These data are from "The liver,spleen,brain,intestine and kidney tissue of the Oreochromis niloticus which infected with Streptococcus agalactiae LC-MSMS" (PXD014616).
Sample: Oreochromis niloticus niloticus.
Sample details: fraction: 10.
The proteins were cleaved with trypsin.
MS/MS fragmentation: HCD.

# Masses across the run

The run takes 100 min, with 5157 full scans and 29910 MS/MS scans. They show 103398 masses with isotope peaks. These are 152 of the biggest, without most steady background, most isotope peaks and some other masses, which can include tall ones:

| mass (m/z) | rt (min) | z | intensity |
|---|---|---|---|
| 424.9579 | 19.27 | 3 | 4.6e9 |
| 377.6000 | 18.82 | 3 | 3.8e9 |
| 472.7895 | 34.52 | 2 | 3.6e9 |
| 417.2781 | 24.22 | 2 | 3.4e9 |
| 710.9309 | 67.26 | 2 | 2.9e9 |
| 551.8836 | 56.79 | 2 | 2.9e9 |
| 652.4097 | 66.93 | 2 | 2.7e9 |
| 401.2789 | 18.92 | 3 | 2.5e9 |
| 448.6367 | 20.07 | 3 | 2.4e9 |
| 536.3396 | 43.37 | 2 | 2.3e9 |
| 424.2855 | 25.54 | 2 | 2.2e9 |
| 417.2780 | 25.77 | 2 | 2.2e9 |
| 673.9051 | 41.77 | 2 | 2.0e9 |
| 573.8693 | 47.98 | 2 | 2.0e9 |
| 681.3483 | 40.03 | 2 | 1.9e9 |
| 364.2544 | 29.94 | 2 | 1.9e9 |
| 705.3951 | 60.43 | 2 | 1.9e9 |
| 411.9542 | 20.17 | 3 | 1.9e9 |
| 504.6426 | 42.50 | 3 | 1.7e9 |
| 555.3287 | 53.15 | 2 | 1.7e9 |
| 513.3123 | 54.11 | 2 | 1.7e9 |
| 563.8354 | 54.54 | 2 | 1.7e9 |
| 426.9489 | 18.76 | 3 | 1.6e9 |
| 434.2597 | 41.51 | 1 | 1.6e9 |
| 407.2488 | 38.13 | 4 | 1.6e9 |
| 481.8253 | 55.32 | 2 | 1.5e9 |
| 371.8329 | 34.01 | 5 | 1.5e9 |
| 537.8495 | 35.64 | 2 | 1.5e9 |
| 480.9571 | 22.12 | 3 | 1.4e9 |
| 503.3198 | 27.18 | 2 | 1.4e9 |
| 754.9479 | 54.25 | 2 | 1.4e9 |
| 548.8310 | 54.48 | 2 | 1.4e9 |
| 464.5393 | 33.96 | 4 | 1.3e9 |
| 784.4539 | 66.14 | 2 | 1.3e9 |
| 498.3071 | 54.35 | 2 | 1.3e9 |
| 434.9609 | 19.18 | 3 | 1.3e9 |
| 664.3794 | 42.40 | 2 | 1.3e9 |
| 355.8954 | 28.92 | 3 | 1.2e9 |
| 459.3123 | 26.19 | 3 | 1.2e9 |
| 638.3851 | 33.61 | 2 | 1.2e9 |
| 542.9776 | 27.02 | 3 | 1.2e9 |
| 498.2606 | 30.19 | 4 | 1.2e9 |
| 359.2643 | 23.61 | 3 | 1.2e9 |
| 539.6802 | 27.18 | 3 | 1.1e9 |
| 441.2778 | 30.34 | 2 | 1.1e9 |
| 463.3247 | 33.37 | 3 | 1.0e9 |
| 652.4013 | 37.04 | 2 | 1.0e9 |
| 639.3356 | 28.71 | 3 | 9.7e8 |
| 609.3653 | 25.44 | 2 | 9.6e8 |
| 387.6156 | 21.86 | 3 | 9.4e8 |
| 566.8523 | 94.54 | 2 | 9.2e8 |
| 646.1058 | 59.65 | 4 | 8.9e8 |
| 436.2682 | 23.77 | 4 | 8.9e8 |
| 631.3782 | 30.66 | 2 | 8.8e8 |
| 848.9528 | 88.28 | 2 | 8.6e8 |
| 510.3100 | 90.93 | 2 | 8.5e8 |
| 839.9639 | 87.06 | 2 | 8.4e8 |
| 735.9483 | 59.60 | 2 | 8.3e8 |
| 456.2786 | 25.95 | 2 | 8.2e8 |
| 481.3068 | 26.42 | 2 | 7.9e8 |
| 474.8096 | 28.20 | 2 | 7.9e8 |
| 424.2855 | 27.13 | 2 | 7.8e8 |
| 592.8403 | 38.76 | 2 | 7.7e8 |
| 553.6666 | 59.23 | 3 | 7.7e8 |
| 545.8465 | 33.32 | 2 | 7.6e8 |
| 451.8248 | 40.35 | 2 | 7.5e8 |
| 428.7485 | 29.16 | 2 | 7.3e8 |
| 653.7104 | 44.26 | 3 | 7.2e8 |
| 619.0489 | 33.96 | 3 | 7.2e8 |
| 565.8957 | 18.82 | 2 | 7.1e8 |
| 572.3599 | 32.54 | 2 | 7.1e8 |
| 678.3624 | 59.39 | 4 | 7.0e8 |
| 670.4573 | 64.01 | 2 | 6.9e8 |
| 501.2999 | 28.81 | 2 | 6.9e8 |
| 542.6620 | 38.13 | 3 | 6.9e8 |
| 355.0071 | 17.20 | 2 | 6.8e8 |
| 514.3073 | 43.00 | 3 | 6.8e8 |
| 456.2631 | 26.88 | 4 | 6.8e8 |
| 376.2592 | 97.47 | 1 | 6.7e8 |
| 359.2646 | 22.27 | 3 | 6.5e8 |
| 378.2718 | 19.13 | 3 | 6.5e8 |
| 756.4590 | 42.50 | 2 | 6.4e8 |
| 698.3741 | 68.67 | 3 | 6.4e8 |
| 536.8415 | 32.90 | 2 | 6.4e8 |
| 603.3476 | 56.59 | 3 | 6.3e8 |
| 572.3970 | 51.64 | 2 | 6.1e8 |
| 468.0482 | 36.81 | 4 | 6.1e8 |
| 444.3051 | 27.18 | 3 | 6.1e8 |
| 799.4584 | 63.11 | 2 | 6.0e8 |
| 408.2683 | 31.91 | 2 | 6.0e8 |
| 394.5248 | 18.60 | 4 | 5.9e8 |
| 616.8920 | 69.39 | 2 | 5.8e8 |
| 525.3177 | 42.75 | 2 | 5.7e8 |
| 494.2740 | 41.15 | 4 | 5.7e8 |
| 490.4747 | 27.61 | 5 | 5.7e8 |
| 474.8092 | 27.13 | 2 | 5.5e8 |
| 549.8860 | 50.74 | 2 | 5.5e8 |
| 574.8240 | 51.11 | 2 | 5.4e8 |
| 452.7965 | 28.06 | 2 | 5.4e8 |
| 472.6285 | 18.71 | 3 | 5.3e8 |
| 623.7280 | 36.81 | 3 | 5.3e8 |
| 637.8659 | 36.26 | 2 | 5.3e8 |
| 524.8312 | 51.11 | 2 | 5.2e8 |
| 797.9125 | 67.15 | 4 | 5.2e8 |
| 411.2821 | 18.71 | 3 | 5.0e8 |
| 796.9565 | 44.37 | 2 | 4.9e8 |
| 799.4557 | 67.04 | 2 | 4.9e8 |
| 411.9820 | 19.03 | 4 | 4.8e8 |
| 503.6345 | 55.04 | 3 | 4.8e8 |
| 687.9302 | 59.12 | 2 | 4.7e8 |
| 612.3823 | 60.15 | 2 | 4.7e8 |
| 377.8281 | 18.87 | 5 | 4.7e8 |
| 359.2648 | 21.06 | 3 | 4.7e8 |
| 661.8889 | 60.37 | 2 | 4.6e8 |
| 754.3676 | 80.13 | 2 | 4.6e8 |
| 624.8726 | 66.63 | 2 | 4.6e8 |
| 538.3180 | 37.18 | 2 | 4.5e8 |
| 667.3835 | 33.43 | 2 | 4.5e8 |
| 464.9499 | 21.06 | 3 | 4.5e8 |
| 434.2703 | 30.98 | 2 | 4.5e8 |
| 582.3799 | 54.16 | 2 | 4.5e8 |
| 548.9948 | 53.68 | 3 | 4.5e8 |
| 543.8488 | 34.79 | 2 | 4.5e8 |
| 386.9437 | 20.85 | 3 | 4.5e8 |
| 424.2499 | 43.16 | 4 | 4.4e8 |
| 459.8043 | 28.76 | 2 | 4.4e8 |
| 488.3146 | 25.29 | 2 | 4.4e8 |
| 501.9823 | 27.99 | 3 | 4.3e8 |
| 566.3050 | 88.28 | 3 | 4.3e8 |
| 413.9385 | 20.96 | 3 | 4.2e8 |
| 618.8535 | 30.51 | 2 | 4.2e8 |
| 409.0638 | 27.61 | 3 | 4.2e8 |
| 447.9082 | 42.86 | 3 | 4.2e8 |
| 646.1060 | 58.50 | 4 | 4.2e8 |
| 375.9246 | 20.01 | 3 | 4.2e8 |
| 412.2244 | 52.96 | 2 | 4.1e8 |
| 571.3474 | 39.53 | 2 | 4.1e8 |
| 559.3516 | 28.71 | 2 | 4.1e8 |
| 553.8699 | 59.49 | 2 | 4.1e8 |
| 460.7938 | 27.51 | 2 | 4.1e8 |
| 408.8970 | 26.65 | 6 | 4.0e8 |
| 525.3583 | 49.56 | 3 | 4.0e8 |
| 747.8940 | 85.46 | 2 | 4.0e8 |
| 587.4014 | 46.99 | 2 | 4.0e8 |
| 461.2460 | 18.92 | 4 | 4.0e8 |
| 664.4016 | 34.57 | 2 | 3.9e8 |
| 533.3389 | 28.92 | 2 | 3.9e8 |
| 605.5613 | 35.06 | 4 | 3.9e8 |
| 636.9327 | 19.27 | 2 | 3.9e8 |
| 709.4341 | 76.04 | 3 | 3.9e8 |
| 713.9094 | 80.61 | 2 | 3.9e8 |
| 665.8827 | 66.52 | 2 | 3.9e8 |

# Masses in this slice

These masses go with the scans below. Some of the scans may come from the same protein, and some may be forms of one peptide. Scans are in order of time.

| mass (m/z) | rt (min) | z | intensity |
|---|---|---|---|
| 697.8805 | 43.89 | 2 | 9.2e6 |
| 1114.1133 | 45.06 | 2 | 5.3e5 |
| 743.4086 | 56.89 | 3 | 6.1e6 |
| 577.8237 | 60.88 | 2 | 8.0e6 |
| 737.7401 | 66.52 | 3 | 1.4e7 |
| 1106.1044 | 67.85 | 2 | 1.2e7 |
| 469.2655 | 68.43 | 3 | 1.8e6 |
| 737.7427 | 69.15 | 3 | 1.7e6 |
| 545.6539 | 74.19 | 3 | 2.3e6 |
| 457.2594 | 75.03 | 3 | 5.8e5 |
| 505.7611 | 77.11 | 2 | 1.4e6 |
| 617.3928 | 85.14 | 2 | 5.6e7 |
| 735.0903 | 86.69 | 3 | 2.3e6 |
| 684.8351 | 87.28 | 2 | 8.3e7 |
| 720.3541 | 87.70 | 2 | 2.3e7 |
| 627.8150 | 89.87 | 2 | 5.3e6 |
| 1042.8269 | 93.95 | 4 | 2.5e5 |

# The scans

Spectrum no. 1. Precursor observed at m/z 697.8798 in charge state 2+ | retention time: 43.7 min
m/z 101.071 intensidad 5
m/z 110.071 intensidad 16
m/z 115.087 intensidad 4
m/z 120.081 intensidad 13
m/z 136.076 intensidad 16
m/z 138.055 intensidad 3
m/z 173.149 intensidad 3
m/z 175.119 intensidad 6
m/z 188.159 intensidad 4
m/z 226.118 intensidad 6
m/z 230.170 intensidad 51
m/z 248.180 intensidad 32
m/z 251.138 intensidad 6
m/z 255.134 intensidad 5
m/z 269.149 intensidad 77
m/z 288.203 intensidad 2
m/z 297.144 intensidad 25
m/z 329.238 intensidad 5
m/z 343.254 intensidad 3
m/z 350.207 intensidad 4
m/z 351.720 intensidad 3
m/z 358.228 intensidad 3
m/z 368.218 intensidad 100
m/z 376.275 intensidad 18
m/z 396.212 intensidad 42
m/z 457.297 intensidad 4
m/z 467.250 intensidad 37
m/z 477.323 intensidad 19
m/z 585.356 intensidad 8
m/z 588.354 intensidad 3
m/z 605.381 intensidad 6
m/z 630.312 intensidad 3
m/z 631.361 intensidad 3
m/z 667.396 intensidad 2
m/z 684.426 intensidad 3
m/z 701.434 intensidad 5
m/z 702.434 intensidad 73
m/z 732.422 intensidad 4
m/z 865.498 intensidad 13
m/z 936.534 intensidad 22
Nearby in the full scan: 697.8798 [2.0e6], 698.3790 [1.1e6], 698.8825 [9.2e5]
Suggested sequence: unknown

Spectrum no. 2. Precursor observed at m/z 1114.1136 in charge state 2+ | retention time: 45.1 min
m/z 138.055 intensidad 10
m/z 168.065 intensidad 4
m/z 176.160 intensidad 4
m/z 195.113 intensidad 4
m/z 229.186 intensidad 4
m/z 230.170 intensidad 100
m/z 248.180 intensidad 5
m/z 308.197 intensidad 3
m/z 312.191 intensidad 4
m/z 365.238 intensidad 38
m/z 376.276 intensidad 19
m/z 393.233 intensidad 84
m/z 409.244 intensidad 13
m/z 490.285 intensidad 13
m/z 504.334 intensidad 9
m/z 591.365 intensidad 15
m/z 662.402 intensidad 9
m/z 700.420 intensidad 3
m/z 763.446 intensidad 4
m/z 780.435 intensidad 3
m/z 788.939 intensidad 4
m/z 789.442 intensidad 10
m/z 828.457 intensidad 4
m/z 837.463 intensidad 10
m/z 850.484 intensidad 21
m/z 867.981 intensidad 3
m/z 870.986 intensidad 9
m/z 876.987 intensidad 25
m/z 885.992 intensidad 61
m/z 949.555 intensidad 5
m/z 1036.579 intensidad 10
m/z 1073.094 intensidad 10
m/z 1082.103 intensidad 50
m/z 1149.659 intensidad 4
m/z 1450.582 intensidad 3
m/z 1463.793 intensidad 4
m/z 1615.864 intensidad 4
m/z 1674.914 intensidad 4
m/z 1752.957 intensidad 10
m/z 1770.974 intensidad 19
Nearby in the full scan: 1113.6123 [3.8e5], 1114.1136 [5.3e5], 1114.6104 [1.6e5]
Suggested sequence: (+229.16)-YPPLM(+15.99)SGSLSVSTASQK(+229.16) (90%)
Protein: Ependymin (LOC100699761, I3KPN7)
Identified fragments: y1+ = 376.28 | y2+ = 504.33 | y3+ = 591.37 | y4+ = 662.40 | y5+ = 763.45 | y6+ = 850.48 | y7+ = 949.56 | y8+ = 1036.58 | y9+ = 1149.66 | b1+ = 393.23 | b2+ = 490.29 | b4+ = 700.42 | y13-CH4SO+ = 1463.79 | y16-CH4SO+ = 1770.97 | a1+ = 365.24 | parent-CH4SO++ = 1082.10 | int(PPL) = 308.20 | tag ion = 230.17

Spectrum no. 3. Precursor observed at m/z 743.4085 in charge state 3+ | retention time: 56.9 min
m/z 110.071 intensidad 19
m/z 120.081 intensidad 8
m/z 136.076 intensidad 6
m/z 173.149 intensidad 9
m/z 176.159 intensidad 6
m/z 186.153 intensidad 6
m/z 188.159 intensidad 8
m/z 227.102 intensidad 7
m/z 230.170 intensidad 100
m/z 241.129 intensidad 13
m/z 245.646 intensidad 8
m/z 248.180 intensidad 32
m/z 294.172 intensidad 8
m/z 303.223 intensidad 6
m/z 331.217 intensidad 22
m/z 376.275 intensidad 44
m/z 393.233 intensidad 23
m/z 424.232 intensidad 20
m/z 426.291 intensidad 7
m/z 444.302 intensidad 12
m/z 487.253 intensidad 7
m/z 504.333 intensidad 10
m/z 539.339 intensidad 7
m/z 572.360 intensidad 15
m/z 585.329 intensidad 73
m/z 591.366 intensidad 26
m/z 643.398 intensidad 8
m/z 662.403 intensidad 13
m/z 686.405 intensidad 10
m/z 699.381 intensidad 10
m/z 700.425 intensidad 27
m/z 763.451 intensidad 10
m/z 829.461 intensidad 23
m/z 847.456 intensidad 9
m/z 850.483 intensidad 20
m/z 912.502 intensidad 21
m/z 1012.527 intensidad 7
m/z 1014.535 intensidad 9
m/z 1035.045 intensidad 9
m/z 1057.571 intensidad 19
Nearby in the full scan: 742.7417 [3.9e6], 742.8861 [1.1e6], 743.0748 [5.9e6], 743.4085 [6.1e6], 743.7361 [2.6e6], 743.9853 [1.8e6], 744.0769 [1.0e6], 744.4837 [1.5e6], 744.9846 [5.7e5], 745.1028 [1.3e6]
Suggested sequence: (+229.16)-YPPLM(+15.99)SGSLSVSTASQK(+229.16) at M+1 (99%)
Protein: Ependymin (LOC100699761, I3KPN7)
Identified fragments: y1+ = 376.28 | y2+ = 504.33 | y3+ = 591.37 | y4+ = 662.40 | y5+ = 763.45 | y6+ = 850.48 | b1+ = 393.23 | b4+ = 700.43 | b5+ = 847.46 | imm. Y = 136.08 | tag ion = 230.17

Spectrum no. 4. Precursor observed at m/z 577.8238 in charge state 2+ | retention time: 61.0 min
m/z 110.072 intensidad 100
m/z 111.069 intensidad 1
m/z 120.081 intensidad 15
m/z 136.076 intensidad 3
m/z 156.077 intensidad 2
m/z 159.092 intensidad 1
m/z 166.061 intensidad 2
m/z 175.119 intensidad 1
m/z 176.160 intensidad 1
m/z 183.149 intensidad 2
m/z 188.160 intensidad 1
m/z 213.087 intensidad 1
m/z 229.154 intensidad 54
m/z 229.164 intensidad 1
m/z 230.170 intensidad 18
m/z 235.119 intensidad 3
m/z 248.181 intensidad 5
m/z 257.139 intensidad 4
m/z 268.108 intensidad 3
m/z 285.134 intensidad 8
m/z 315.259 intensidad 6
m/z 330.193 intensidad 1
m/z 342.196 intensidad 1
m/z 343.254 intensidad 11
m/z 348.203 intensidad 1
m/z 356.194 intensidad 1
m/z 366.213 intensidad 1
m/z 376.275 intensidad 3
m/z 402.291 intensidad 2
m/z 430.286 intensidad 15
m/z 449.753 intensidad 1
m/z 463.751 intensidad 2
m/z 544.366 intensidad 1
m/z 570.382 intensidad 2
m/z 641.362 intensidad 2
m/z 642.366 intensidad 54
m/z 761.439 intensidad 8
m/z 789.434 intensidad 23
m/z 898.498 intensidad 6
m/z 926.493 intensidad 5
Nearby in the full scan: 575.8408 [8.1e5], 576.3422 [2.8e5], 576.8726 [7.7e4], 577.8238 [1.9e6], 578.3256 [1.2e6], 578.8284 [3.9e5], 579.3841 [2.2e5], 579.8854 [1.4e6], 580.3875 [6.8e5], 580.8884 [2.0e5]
Suggested sequence: (+229.16)-LSPDFHPL (95%)
Protein: Ependymin (LOC100699761, I3KPN7)
Identified fragments: y2+ = 229.15 | y3+ = 366.21 | b1+ = 343.25 | b2+ = 430.29 | b4+ = 642.37 | b5+ = 789.43 | b6+ = 926.49 | b6++ = 463.75 | y3-H2O+ = 348.20 | a1+ = 315.26 | a2+ = 402.29 | a5+ = 761.44 | a6+ = 898.50 | int(PD) = 213.09 | int(HP) = 235.12 | int(FH-CO) = 257.14 | int(FH) = 285.13 | imm. H = 110.07 | imm. F = 120.08 | tag ion = 230.17

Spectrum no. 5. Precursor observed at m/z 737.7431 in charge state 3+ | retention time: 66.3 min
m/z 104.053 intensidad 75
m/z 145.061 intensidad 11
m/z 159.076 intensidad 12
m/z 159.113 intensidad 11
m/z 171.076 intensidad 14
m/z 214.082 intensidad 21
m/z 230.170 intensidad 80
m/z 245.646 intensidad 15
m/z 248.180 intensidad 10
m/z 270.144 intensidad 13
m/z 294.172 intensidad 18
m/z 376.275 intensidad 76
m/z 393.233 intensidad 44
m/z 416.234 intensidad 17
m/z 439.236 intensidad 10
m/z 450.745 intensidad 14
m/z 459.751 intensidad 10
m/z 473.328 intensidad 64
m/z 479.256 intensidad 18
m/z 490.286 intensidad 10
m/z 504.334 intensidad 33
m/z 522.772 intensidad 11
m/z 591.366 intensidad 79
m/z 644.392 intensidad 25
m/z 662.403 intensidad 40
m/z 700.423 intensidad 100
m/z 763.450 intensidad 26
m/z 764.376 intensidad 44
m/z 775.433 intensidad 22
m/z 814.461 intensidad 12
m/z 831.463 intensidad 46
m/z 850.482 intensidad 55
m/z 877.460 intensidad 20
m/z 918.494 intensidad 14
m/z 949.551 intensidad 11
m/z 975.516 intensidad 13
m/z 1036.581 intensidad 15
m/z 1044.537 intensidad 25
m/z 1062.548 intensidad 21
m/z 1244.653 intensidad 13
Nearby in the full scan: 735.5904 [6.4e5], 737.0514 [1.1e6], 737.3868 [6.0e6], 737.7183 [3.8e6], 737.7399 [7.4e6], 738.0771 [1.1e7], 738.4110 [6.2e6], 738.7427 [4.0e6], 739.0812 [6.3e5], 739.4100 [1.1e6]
Against scan 2, the neutral mass is about 16.01 Da lighter. The peaks in common include scan 2's y1+, y2+, y3+, y4+, y5+, y6+, y7+ and y8+.
Suggested sequence: (+229.16)-YPPLMSGSLSVSTASQK(+229.16) (99%)
Protein: Ependymin (LOC100699761, I3KPN7)
Identified fragments: y1+ = 376.28 | y2+ = 504.33 | y3+ = 591.37 | y4+ = 662.40 | y5+ = 763.45 | y6+ = 850.48 | y7+ = 949.55 | y8+ = 1036.58 | b1+ = 393.23 | b2+ = 490.29 | b4+ = 700.42 | b5+ = 831.46 | b6+ = 918.49 | b7+ = 975.52 | b8+ = 1062.55 | y4-H2O+ = 644.39 | b8-H2O+ = 1044.54 | b10-H2O+ = 1244.65 | int(SG) = 145.06 | int(AS) = 159.08 | int(PPLM) = 439.24 | imm. M = 104.05 | tag ion = 230.17

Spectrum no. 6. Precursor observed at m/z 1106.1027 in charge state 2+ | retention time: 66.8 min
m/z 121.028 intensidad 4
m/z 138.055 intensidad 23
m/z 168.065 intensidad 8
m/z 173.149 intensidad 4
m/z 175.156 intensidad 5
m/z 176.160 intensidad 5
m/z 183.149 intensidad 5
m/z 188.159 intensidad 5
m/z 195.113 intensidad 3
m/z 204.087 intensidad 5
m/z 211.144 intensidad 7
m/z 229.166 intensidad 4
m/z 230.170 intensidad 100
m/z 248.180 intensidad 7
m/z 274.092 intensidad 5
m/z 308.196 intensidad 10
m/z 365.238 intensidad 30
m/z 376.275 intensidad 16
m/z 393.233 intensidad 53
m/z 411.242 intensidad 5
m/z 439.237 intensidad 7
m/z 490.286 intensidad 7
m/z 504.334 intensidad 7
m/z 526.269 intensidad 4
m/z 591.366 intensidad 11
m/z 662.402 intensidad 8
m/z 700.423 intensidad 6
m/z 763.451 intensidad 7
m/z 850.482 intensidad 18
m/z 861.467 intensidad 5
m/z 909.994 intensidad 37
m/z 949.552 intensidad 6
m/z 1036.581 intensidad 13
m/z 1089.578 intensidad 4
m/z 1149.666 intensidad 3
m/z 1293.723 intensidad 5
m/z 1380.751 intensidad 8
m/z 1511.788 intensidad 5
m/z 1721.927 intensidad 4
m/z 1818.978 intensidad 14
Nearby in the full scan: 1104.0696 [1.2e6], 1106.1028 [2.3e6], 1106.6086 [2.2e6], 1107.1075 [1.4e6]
Same neutral mass as scan 5, at another charge. Shared peaks include that scan's y1+, y2+, y3+, y4+, y5+, y6+, y7+ and y8+.
Suggested sequence: (+229.16)-YPPLMSGSLSVSTASQK(+229.16) (99%)
Protein: Ependymin (LOC100699761, I3KPN7)
Identified fragments: y1+ = 376.28 | y2+ = 504.33 | y3+ = 591.37 | y4+ = 662.40 | y5+ = 763.45 | y6+ = 850.48 | y7+ = 949.55 | y8+ = 1036.58 | y9+ = 1149.67 | y11+ = 1293.72 | y12+ = 1380.75 | y13+ = 1511.79 | y15+ = 1721.93 | y15++ = 861.47 | y16+ = 1818.98 | y16++ = 909.99 | b1+ = 393.23 | b2+ = 490.29 | b4+ = 700.42 | a1+ = 365.24 | int(PL-CO) = 183.15 | int(PP) = 195.11 | int(PL) = 211.14 | int(PPL) = 308.20 | int(PPLM) = 439.24 | int(PPLMS) = 526.27 | tag ion = 230.17

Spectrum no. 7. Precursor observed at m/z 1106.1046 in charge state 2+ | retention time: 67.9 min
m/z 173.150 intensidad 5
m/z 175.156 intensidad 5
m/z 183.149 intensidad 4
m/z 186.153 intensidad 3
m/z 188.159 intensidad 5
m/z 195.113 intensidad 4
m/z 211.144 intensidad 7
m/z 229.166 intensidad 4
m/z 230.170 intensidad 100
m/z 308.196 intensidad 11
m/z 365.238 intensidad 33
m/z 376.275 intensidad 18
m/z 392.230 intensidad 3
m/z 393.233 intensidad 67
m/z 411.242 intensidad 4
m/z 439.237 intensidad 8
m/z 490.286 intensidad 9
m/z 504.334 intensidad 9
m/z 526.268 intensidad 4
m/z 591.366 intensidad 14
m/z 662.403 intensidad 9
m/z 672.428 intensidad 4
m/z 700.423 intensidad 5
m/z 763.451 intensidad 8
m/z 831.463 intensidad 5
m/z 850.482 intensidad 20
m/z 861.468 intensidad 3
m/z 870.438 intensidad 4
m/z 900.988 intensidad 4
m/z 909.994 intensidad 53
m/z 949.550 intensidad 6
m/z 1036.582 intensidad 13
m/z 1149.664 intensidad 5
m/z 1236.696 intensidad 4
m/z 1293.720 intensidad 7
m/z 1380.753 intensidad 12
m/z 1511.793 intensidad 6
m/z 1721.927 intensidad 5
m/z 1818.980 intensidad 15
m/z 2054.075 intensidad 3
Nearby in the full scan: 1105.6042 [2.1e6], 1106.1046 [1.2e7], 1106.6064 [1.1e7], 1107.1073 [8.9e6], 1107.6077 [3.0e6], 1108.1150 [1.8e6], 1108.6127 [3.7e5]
The same precursor as scan 6. The peaks in common include scan 6's y9+, y11+, y12+, y13+, y15+, y15++, y16+ and y16++.
Suggested sequence: (+229.16)-YPPLMSGSLSVSTASQK(+229.16) (99%)
Protein: Ependymin (LOC100699761, I3KPN7)
Identified fragments: y1+ = 376.28 | y2+ = 504.33 | y3+ = 591.37 | y4+ = 662.40 | y5+ = 763.45 | y6+ = 850.48 | y7+ = 949.55 | y8+ = 1036.58 | y9+ = 1149.66 | y10+ = 1236.70 | y11+ = 1293.72 | y12+ = 1380.75 | y13+ = 1511.79 | y15+ = 1721.93 | y15++ = 861.47 | y16+ = 1818.98 | y16++ = 909.99 | b1+ = 393.23 | b2+ = 490.29 | b4+ = 700.42 | b5+ = 831.46 | y16-H2O++ = 900.99 | a1+ = 365.24 | a4+ = 672.43 | int(PL-CO) = 183.15 | int(PP) = 195.11 | int(PL) = 211.14 | int(PPL) = 308.20 | int(PPLM) = 439.24 | int(PPLMS) = 526.27 | tag ion = 230.17

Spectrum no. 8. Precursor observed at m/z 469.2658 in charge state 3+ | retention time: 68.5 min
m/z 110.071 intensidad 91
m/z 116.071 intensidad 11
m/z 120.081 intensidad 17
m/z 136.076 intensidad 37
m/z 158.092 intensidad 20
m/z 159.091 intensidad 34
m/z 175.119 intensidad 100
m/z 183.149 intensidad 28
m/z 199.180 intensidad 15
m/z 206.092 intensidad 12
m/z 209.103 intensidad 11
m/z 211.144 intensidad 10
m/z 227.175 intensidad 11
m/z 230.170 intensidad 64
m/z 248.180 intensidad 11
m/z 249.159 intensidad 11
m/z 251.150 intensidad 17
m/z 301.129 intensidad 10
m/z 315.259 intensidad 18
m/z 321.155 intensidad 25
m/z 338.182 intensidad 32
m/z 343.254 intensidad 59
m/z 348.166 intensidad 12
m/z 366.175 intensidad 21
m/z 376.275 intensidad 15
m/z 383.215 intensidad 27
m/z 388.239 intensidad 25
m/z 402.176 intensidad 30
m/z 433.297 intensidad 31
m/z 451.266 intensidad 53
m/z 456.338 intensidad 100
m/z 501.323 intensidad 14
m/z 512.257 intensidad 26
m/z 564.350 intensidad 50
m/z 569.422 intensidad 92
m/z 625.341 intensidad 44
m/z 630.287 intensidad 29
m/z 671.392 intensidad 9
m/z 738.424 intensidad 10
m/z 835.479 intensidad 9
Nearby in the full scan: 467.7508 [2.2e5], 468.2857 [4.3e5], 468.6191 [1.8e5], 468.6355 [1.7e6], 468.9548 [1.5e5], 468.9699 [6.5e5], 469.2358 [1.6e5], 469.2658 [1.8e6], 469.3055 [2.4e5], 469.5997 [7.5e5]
Suggested sequence: TYHLDVLLLYR (99%)
Protein: Ependymin (LOC100699761, I3KPN7)
Identified fragments: y1+ = 175.12 | y2+ = 338.18 | y3+ = 451.27 | y4+ = 564.35 | b3+ = 402.18 | b5+ = 630.29 | y1-NH3+ = 158.09 | y2-NH3+ = 321.16 | int(HLD) = 366.18 | imm. H = 110.07 | imm. Y = 136.08

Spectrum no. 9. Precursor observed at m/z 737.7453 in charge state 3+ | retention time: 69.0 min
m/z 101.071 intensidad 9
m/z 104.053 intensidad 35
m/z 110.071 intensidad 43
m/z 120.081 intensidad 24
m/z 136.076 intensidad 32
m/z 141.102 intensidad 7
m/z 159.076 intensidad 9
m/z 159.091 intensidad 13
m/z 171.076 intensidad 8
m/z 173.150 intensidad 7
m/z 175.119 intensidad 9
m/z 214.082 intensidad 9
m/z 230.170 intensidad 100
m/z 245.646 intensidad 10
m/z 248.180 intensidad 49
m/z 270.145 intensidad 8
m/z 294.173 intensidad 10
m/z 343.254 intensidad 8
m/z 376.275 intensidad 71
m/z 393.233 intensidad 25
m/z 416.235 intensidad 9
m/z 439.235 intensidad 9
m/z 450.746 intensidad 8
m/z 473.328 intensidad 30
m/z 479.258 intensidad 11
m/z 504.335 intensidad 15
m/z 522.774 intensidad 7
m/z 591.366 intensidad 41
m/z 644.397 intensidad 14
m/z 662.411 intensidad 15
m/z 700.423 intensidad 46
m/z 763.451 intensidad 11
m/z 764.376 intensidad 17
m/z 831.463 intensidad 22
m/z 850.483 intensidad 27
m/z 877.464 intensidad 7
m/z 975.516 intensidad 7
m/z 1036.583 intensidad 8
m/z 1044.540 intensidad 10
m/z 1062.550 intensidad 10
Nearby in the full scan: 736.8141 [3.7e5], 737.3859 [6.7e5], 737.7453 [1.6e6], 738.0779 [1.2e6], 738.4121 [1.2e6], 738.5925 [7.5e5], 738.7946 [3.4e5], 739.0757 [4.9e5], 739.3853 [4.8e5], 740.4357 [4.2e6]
The same precursor as scan 5, but 3 min later. Recurring here: that scan's b7+, b8+, y1+, y2+, y3+, y5+, y6+ and y8+.
Suggested sequence: (+229.16)-YPPLMSGSLSVSTASQK(+229.16) (99%)
Protein: Ependymin (LOC100699761, I3KPN7)
Identified fragments: y1+ = 376.28 | y2+ = 504.34 | y3+ = 591.37 | y5+ = 763.45 | y6+ = 850.48 | y8+ = 1036.58 | b1+ = 393.23 | b4+ = 700.42 | b5+ = 831.46 | b7+ = 975.52 | b8+ = 1062.55 | y4-H2O+ = 644.40 | b8-H2O+ = 1044.54 | int(AS) = 159.08 | int(PPLM) = 439.24 | imm. Q = 101.07 | imm. M = 104.05 | imm. Y = 136.08 | tag ion = 230.17

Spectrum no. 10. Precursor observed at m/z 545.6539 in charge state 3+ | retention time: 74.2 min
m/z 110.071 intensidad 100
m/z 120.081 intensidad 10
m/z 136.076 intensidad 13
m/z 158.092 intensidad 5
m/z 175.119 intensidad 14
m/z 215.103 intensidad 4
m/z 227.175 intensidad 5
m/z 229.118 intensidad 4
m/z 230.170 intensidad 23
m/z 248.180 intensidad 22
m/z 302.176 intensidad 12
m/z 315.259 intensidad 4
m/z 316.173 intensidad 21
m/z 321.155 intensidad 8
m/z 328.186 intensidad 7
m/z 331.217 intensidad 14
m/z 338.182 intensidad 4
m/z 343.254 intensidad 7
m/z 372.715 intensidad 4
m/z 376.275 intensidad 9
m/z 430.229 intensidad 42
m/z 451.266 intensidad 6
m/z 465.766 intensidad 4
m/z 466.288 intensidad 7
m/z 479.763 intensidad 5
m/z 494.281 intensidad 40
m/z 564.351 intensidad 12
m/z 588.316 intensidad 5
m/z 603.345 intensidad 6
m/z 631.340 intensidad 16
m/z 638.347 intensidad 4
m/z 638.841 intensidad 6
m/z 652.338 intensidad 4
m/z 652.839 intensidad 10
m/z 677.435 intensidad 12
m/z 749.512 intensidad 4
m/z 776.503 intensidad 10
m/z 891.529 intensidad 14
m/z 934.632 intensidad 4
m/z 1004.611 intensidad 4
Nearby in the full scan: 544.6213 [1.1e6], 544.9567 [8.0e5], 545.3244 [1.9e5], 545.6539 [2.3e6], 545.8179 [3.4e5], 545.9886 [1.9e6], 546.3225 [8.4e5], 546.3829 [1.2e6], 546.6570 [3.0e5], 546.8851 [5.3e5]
Against scan 8, this peptide measures about 229.16 Da heavier. Recurring here: scan 8's y1+, y2+, y3+ and y4+. Moved by the same mass: that scan's b3+ to 631.34.
Suggested sequence: (+229.16)-TYHLDVLLLYR (99%)
Protein: Ependymin (LOC100699761, I3KPN7)
Identified fragments: y1+ = 175.12 | y2+ = 338.18 | y3+ = 451.27 | y4+ = 564.35 | y5+ = 677.44 | y6+ = 776.50 | y7+ = 891.53 | y8+ = 1004.61 | b1+ = 331.22 | b2+ = 494.28 | b3+ = 631.34 | b3++ = 316.17 | b4++ = 372.72 | b5++ = 430.23 | b6++ = 479.76 | y1-NH3+ = 158.09 | y2-NH3+ = 321.16 | a2+ = 466.29 | a3+ = 603.35 | int(DV) = 215.10 | int(LL) = 227.18 | int(LD) = 229.12 | int(LDV) = 328.19 | imm. H = 110.07 | imm. Y = 136.08 | tag ion = 230.17

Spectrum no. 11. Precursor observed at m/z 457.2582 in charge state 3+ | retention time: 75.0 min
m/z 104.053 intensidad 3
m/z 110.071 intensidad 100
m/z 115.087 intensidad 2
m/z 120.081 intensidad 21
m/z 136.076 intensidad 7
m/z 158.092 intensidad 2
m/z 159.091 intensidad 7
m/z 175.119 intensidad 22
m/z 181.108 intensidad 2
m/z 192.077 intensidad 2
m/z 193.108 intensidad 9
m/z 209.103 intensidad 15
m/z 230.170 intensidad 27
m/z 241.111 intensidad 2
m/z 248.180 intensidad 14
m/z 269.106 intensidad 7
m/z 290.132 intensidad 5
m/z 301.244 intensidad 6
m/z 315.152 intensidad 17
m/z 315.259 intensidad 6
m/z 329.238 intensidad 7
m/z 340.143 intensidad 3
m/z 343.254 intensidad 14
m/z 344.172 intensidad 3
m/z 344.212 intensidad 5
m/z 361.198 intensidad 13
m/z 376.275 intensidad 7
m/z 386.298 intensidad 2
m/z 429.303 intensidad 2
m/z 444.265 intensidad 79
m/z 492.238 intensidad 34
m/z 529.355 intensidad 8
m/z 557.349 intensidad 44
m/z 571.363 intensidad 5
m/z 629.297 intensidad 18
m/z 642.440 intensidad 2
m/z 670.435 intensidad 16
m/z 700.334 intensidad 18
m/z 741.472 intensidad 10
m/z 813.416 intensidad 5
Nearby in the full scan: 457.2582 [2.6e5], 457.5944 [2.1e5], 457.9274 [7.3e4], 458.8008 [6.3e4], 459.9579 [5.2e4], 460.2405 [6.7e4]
Suggested sequence: (+229.16)-VDLLAHMWR (99%)
Protein: Carnosine dipeptidase 1 (cndp1, I3JMD4)
Identified fragments: y1+ = 175.12 | y2+ = 361.20 | y3+ = 492.24 | y4+ = 629.30 | y4++ = 315.15 | y5+ = 700.33 | y6+ = 813.42 | b1+ = 329.24 | b2+ = 444.27 | b3+ = 557.35 | b4+ = 670.44 | b5+ = 741.47 | y1-NH3+ = 158.09 | y2-NH3+ = 344.17 | a1+ = 301.24 | a3+ = 529.36 | a4+ = 642.44 | int(AH-CO) = 181.11 | int(AH) = 209.10 | int(HM-CO) = 241.11 | int(HM) = 269.11 | int(AHM) = 340.14 | imm. M = 104.05 | imm. H = 110.07 | imm. W = 159.09 | tag ion = 230.17

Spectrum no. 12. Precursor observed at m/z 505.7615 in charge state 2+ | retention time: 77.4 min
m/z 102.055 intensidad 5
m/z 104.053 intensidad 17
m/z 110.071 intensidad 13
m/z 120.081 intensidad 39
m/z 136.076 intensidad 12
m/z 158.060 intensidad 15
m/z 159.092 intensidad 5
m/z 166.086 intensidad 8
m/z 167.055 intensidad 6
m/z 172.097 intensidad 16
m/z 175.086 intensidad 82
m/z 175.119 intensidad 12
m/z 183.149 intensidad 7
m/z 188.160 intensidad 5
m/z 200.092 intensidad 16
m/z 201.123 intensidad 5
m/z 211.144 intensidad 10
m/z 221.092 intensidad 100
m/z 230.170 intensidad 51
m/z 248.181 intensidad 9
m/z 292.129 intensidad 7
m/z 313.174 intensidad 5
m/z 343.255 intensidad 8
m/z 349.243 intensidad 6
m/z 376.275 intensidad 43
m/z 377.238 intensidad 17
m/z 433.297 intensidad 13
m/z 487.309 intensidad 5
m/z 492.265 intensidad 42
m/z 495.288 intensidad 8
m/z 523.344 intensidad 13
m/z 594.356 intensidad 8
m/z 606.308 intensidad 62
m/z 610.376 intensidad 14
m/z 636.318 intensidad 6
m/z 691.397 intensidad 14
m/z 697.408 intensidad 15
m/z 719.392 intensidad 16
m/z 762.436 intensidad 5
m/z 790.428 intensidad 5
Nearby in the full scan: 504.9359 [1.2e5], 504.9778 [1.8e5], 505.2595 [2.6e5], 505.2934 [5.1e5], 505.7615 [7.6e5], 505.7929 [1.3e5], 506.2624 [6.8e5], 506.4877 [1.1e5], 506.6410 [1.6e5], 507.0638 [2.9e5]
Suggested sequence: no confident match

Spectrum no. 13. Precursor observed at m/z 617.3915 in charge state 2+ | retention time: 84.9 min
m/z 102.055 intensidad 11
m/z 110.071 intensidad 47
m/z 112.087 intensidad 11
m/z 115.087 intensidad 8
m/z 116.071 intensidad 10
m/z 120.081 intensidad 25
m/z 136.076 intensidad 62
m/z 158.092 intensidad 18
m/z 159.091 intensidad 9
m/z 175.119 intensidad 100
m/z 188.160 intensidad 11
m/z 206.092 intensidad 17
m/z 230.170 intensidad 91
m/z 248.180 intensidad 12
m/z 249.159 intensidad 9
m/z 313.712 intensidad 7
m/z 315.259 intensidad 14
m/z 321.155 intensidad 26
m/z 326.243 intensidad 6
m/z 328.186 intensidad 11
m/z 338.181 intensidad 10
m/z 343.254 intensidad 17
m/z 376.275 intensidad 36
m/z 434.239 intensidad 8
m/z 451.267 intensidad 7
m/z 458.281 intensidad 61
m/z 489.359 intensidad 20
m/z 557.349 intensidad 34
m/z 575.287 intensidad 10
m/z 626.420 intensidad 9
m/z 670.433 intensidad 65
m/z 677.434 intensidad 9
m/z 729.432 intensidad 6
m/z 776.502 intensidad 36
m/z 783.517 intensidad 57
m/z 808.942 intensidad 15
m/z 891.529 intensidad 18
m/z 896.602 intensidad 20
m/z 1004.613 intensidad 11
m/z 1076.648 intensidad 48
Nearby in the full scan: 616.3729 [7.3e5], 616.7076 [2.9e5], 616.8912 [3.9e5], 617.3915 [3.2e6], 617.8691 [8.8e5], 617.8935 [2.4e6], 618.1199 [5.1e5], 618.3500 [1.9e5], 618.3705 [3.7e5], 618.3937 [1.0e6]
Against scan 8, the neutral mass is about 172.01 Da lighter. The peaks in common include scan 8's y1+, y2+ and y3+. Shifted by that mass: that scan's b5+ to 458.28 (b2+ here).
Suggested sequence: (+229.16)-LDVLLLYR (99%)
Protein: Ependymin (LOC100699761, I3KPN7)
Identified fragments: y1+ = 175.12 | y2+ = 338.18 | y3+ = 451.27 | y5+ = 677.43 | y6+ = 776.50 | y7+ = 891.53 | b1+ = 343.25 | b2+ = 458.28 | b3+ = 557.35 | b4+ = 670.43 | b5+ = 783.52 | b6+ = 896.60 | y1-NH3+ = 158.09 | y2-NH3+ = 321.16 | y3-NH3+ = 434.24 | a1+ = 315.26 | int(VLL) = 326.24 | int(DVL) = 328.19 | imm. R-NH3 = 112.09 | imm. Y = 136.08 | tag ion = 230.17

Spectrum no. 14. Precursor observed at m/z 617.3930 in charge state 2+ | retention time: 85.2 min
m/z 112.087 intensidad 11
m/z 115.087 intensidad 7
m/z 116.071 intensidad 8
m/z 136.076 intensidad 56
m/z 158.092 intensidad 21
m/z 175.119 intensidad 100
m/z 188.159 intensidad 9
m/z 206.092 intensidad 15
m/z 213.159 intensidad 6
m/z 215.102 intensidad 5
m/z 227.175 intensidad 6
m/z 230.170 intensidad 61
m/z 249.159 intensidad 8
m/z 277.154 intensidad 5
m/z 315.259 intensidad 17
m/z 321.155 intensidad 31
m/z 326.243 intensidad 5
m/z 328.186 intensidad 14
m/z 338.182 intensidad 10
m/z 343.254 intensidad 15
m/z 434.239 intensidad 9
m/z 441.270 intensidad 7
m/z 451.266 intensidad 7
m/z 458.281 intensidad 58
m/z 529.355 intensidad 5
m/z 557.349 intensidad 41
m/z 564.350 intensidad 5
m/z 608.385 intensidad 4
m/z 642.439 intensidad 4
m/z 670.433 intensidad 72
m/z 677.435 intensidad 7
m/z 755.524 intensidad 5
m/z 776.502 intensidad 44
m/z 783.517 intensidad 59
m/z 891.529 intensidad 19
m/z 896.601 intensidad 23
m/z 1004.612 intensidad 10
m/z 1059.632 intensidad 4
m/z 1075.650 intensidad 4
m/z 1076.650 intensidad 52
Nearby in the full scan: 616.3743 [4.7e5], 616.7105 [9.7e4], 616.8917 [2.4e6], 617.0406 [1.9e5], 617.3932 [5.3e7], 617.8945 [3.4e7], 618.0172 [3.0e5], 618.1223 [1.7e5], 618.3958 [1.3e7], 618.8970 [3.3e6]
Same precursor as scan 13 and at about the same time. Recurring here: that scan's b5+, b6+, y1+, y2+, y3+, y5+, y6+ and y7+.
Suggested sequence: (+229.16)-LDVLLLYR (99%)
Protein: Ependymin (LOC100699761, I3KPN7)
Identified fragments: y1+ = 175.12 | y2+ = 338.18 | y3+ = 451.27 | y4+ = 564.35 | y5+ = 677.44 | y6+ = 776.50 | y7+ = 891.53 | b1+ = 343.25 | b2+ = 458.28 | b3+ = 557.35 | b4+ = 670.43 | b5+ = 783.52 | b6+ = 896.60 | y1-NH3+ = 158.09 | y2-NH3+ = 321.16 | y3-NH3+ = 434.24 | a1+ = 315.26 | a3+ = 529.36 | a4+ = 642.44 | a5+ = 755.52 | parent-H2O++ = 608.39 | int(VL) = 213.16 | int(DV) = 215.10 | int(LL) = 227.18 | int(LY-CO) = 249.16 | int(LY) = 277.15 | int(VLL) = 326.24 | int(DVL) = 328.19 | int(DVLL) = 441.27 | imm. R-NH3 = 112.09 | imm. Y = 136.08 | tag ion = 230.17

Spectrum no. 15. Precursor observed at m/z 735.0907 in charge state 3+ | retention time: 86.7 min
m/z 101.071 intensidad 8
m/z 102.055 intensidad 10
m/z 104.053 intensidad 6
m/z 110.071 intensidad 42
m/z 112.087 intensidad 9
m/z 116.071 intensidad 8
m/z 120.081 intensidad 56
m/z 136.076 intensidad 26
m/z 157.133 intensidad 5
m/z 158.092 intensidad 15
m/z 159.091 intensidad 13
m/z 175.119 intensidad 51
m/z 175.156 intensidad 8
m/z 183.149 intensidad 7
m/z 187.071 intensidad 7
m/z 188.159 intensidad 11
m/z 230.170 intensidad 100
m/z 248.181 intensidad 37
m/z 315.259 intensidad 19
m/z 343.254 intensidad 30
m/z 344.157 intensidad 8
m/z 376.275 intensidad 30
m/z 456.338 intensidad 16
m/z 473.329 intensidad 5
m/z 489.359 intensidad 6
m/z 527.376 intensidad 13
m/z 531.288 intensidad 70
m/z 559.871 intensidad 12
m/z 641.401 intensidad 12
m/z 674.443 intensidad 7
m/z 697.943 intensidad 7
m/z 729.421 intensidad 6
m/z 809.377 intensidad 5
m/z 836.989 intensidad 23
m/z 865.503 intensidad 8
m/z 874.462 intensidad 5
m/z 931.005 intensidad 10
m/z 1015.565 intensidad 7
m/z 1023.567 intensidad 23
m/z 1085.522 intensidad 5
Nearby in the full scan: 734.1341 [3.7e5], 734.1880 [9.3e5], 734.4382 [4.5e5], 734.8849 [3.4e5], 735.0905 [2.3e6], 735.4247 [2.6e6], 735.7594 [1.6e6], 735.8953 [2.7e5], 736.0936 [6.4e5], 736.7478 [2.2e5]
Suggested sequence: (+229.16)-LLAFSK(+229.16)YIYDGLGER (99%)
Protein: Ependymin (LOC100699761, I3KPN7)
Identified fragments: y1+ = 175.12 | y5+ = 531.29 | y7+ = 809.38 | y9+ = 1085.52 | y13++ = 874.46 | y14++ = 931.01 | b1+ = 343.25 | b2+ = 456.34 | b3+ = 527.38 | b4+ = 674.44 | b6++ = 559.87 | b7++ = 641.40 | b8++ = 697.94 | b10++ = 836.99 | b11++ = 865.50 | y1-NH3+ = 158.09 | y3-NH3+ = 344.16 | a1+ = 315.26 | int(GE) = 187.07 | imm. E = 102.06 | imm. R-NH3 = 112.09 | imm. F = 120.08 | imm. Y = 136.08 | tag ion = 230.17

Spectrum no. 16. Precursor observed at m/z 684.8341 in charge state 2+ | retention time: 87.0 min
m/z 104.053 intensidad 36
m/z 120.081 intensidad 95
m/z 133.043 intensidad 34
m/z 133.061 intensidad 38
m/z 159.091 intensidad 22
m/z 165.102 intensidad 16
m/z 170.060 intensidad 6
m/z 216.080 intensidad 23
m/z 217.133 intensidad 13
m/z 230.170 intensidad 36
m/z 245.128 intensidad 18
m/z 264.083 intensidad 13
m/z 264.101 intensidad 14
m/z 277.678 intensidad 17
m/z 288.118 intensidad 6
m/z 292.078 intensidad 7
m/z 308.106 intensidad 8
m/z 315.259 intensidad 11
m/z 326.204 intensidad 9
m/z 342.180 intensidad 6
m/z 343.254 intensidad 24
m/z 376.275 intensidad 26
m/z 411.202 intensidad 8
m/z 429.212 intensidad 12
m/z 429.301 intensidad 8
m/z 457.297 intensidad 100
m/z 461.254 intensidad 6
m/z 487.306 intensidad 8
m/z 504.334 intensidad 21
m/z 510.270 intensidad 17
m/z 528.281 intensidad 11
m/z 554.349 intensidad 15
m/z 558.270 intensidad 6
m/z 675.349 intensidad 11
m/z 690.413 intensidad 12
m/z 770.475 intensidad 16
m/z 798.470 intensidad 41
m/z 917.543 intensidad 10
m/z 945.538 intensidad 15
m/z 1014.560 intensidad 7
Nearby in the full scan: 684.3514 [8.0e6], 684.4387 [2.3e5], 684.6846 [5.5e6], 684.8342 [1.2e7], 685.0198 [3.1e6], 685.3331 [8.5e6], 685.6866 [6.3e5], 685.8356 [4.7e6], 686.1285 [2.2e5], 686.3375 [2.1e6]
Suggested sequence: (+229.16)-LNPPFFC(+57.02)MN (99%)
Protein: Ependymin (LOC100699761, I3KPN7)
Identified fragments: y1+ = 133.06 | y2+ = 264.10 | b1+ = 343.25 | b2+ = 457.30 | b3+ = 554.35 | b5+ = 798.47 | b6+ = 945.54 | a1+ = 315.26 | a2+ = 429.30 | a5+ = 770.48 | a6+ = 917.54 | int(PF-CO) = 217.13 | int(PF) = 245.13 | int(C(+57.02)M-CO) = 264.08 | int(C(+57.02)M) = 292.08 | int(FC(+57.02)) = 308.11 | int(PPF) = 342.18 | imm. M = 104.05 | imm. F = 120.08 | imm. C(cam) = 133.04 | tag ion = 230.17

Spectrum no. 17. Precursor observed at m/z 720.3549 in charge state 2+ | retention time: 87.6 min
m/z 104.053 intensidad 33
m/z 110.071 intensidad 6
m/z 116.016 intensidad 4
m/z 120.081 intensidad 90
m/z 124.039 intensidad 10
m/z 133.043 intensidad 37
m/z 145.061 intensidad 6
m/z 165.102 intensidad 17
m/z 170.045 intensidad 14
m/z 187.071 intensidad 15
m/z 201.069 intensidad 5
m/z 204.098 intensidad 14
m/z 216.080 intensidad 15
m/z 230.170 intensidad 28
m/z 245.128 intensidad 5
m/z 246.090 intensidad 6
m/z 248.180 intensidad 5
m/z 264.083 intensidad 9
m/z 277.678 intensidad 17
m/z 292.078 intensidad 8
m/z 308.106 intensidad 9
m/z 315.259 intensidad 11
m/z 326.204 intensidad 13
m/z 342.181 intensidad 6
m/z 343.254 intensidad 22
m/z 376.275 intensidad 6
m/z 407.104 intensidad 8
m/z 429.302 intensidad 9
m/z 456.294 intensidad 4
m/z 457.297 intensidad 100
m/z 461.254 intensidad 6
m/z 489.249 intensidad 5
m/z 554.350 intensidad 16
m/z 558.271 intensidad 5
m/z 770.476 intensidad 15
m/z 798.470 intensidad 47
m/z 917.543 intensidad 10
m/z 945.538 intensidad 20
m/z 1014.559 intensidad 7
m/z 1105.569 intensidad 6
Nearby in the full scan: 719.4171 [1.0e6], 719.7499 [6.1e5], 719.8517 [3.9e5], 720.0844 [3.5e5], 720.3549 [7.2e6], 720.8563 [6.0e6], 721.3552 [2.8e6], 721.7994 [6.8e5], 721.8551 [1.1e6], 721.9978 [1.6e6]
Compared with scan 16, this peptide measures about 71.04 Da heavier. Recurring here: scan 16's b1+, b2+, b3+, b5+ and b6+. Moved by the same mass: that scan's y1+ to 204.10 (y2+ here).
Suggested sequence: (+229.16)-LNPPFFC(+57.02)MNA (99%)
Protein: Ependymin (LOC100699761, I3KPN7)
Identified fragments: y2+ = 204.10 | b1+ = 343.25 | b2+ = 457.30 | b3+ = 554.35 | b5+ = 798.47 | b6+ = 945.54 | b7+ = 1105.57 | y2-NH3+ = 187.07 | a1+ = 315.26 | a2+ = 429.30 | a5+ = 770.48 | a6+ = 917.54 | int(PF) = 245.13 | int(MN) = 246.09 | int(C(+57.02)M-CO) = 264.08 | int(C(+57.02)M) = 292.08 | int(FC(+57.02)) = 308.11 | int(PPF) = 342.18 | int(PPFF) = 489.25 | imm. M = 104.05 | imm. F = 120.08 | imm. C(cam) = 133.04 | tag ion = 230.17

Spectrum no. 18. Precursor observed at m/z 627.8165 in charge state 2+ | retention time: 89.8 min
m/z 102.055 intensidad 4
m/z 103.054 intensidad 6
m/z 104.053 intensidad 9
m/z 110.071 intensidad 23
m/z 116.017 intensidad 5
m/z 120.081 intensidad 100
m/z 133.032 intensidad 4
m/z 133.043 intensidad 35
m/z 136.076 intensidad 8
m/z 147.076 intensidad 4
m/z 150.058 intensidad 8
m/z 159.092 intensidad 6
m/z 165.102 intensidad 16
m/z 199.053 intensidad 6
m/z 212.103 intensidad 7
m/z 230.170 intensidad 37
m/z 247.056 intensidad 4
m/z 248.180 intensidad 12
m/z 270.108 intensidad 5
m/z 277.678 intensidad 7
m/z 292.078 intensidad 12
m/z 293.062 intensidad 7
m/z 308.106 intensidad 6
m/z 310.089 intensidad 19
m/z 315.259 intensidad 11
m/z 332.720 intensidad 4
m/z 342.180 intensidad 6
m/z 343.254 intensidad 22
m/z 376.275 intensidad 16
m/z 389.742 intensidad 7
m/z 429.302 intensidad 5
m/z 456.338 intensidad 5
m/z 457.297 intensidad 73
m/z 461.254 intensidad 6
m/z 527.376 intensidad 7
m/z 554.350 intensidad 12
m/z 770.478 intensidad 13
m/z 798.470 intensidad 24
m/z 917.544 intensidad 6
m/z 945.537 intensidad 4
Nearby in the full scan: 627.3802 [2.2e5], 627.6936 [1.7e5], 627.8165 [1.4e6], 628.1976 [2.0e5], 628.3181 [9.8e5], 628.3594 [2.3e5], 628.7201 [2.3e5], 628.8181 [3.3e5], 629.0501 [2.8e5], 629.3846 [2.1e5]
Compared with scan 16, this peptide measures about 114.04 Da lighter. The peaks in common include scan 16's b1+, b2+, b3+, b5+ and b6+.
Suggested sequence: (+229.16)-LNPPFFC(+57.02)M (99%)
Protein: Ependymin (LOC100699761, I3KPN7)
Identified fragments: y1+ = 150.06 | y2+ = 310.09 | b1+ = 343.25 | b2+ = 457.30 | b3+ = 554.35 | b5+ = 798.47 | b6+ = 945.54 | y2-H2O+ = 292.08 | a1+ = 315.26 | a2+ = 429.30 | a5+ = 770.48 | a6+ = 917.54 | int(NP) = 212.10 | int(FC(+57.02)) = 308.11 | int(PPF) = 342.18 | imm. M = 104.05 | imm. F = 120.08 | imm. C(cam) = 133.04 | tag ion = 230.17

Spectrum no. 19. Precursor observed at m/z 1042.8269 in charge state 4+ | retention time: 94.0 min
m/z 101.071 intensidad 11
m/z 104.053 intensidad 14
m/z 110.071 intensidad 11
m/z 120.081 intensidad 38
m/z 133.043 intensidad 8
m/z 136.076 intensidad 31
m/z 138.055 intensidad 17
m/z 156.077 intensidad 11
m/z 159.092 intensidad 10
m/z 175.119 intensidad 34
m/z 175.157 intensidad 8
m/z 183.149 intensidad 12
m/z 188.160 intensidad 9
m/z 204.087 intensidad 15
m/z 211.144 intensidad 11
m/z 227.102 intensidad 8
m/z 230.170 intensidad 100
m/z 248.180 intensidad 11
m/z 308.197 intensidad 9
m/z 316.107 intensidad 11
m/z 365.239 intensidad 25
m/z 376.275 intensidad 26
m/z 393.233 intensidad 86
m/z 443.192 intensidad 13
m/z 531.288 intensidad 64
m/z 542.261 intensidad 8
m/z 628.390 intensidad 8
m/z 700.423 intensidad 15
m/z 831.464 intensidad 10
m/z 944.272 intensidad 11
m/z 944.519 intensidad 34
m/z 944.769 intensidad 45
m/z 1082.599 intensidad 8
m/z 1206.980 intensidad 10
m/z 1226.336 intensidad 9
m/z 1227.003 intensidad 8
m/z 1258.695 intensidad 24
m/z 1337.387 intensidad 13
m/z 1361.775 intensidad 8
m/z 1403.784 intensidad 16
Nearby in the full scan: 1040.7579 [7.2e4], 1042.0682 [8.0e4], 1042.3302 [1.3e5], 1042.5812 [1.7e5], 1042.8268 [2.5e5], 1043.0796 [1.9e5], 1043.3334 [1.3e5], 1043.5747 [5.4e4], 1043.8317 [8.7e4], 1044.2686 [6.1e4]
Suggested sequence: (+229.16)-YPPLMSGSLSVSTASQK(+229.16)LLAFSK(+229.16)YIYDGLGER at M+2 (55%)
Protein: Ependymin (LOC100699761, I3KPN7), if the peptide is right
Identified fragments: y1+ = 175.12 | y5+ = 531.29 | y30+++ = 1226.34 | y31+++ = 1258.70 | y31++++ = 944.27 | b1+ = 393.23 | b4+ = 700.42 | b5+ = 831.46 | a1+ = 365.24 | int(PL-CO) = 183.15 | int(PL) = 211.14 | int(PPL) = 308.20 | imm. Q = 101.07 | imm. M = 104.05 | imm. F = 120.08 | imm. Y = 136.08 | tag ion = 230.17 | y31++++ isotope = 944.52 | y31++++ 2nd isotope = 944.77

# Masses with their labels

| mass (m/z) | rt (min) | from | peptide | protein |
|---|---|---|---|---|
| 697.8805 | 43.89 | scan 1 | unknown | - |
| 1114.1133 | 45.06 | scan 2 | (+229.16)-YPPLM(+15.99)SGSLSVSTASQK(+229.16) | Ependymin (I3KPN7) |
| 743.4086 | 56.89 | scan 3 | (+229.16)-YPPLM(+15.99)SGSLSVSTASQK(+229.16) at M+1 | Ependymin (I3KPN7) |
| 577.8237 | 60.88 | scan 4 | (+229.16)-LSPDFHPL | Ependymin (I3KPN7) |
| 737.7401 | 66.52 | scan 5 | (+229.16)-YPPLMSGSLSVSTASQK(+229.16) | Ependymin (I3KPN7) |
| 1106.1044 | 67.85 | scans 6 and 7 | (+229.16)-YPPLMSGSLSVSTASQK(+229.16) | Ependymin (I3KPN7) |
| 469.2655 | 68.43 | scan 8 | TYHLDVLLLYR | Ependymin (I3KPN7) |
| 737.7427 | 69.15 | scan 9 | (+229.16)-YPPLMSGSLSVSTASQK(+229.16) | Ependymin (I3KPN7) |
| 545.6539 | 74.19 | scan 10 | (+229.16)-TYHLDVLLLYR | Ependymin (I3KPN7) |
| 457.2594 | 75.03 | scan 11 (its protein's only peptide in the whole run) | (+229.16)-VDLLAHMWR | cndp1 (rests on one peptide) |
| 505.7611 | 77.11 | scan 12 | unknown | - |
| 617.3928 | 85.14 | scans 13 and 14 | (+229.16)-LDVLLLYR | Ependymin (I3KPN7) |
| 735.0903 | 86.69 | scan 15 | (+229.16)-LLAFSK(+229.16)YIYDGLGER | Ependymin (I3KPN7) |
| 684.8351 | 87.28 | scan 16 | (+229.16)-LNPPFFC(+57.02)MN | Ependymin (I3KPN7) |
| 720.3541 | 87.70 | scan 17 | (+229.16)-LNPPFFC(+57.02)MNA | Ependymin (I3KPN7) |
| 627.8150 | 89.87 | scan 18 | (+229.16)-LNPPFFC(+57.02)M | Ependymin (I3KPN7) |
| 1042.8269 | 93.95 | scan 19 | (+229.16)-YPPLMSGSLSVSTASQK(+229.16)LLAFSK(+229.16)YIYDGLGER at M+2 (uncertain) | Ependymin (I3KPN7), if the peptide is right |

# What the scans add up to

- Scans 2, 3, 4, 5, 6, 7, 8, 9, 10, 13, 14, 15, 16, 17 and 18: 8 peptides of Ependymin (LOC100699761, I3KPN7). These scans cover residues 40-71, 84-94, 113-120 and 203-212 of its 229 residues. Scan 19 may belong here too.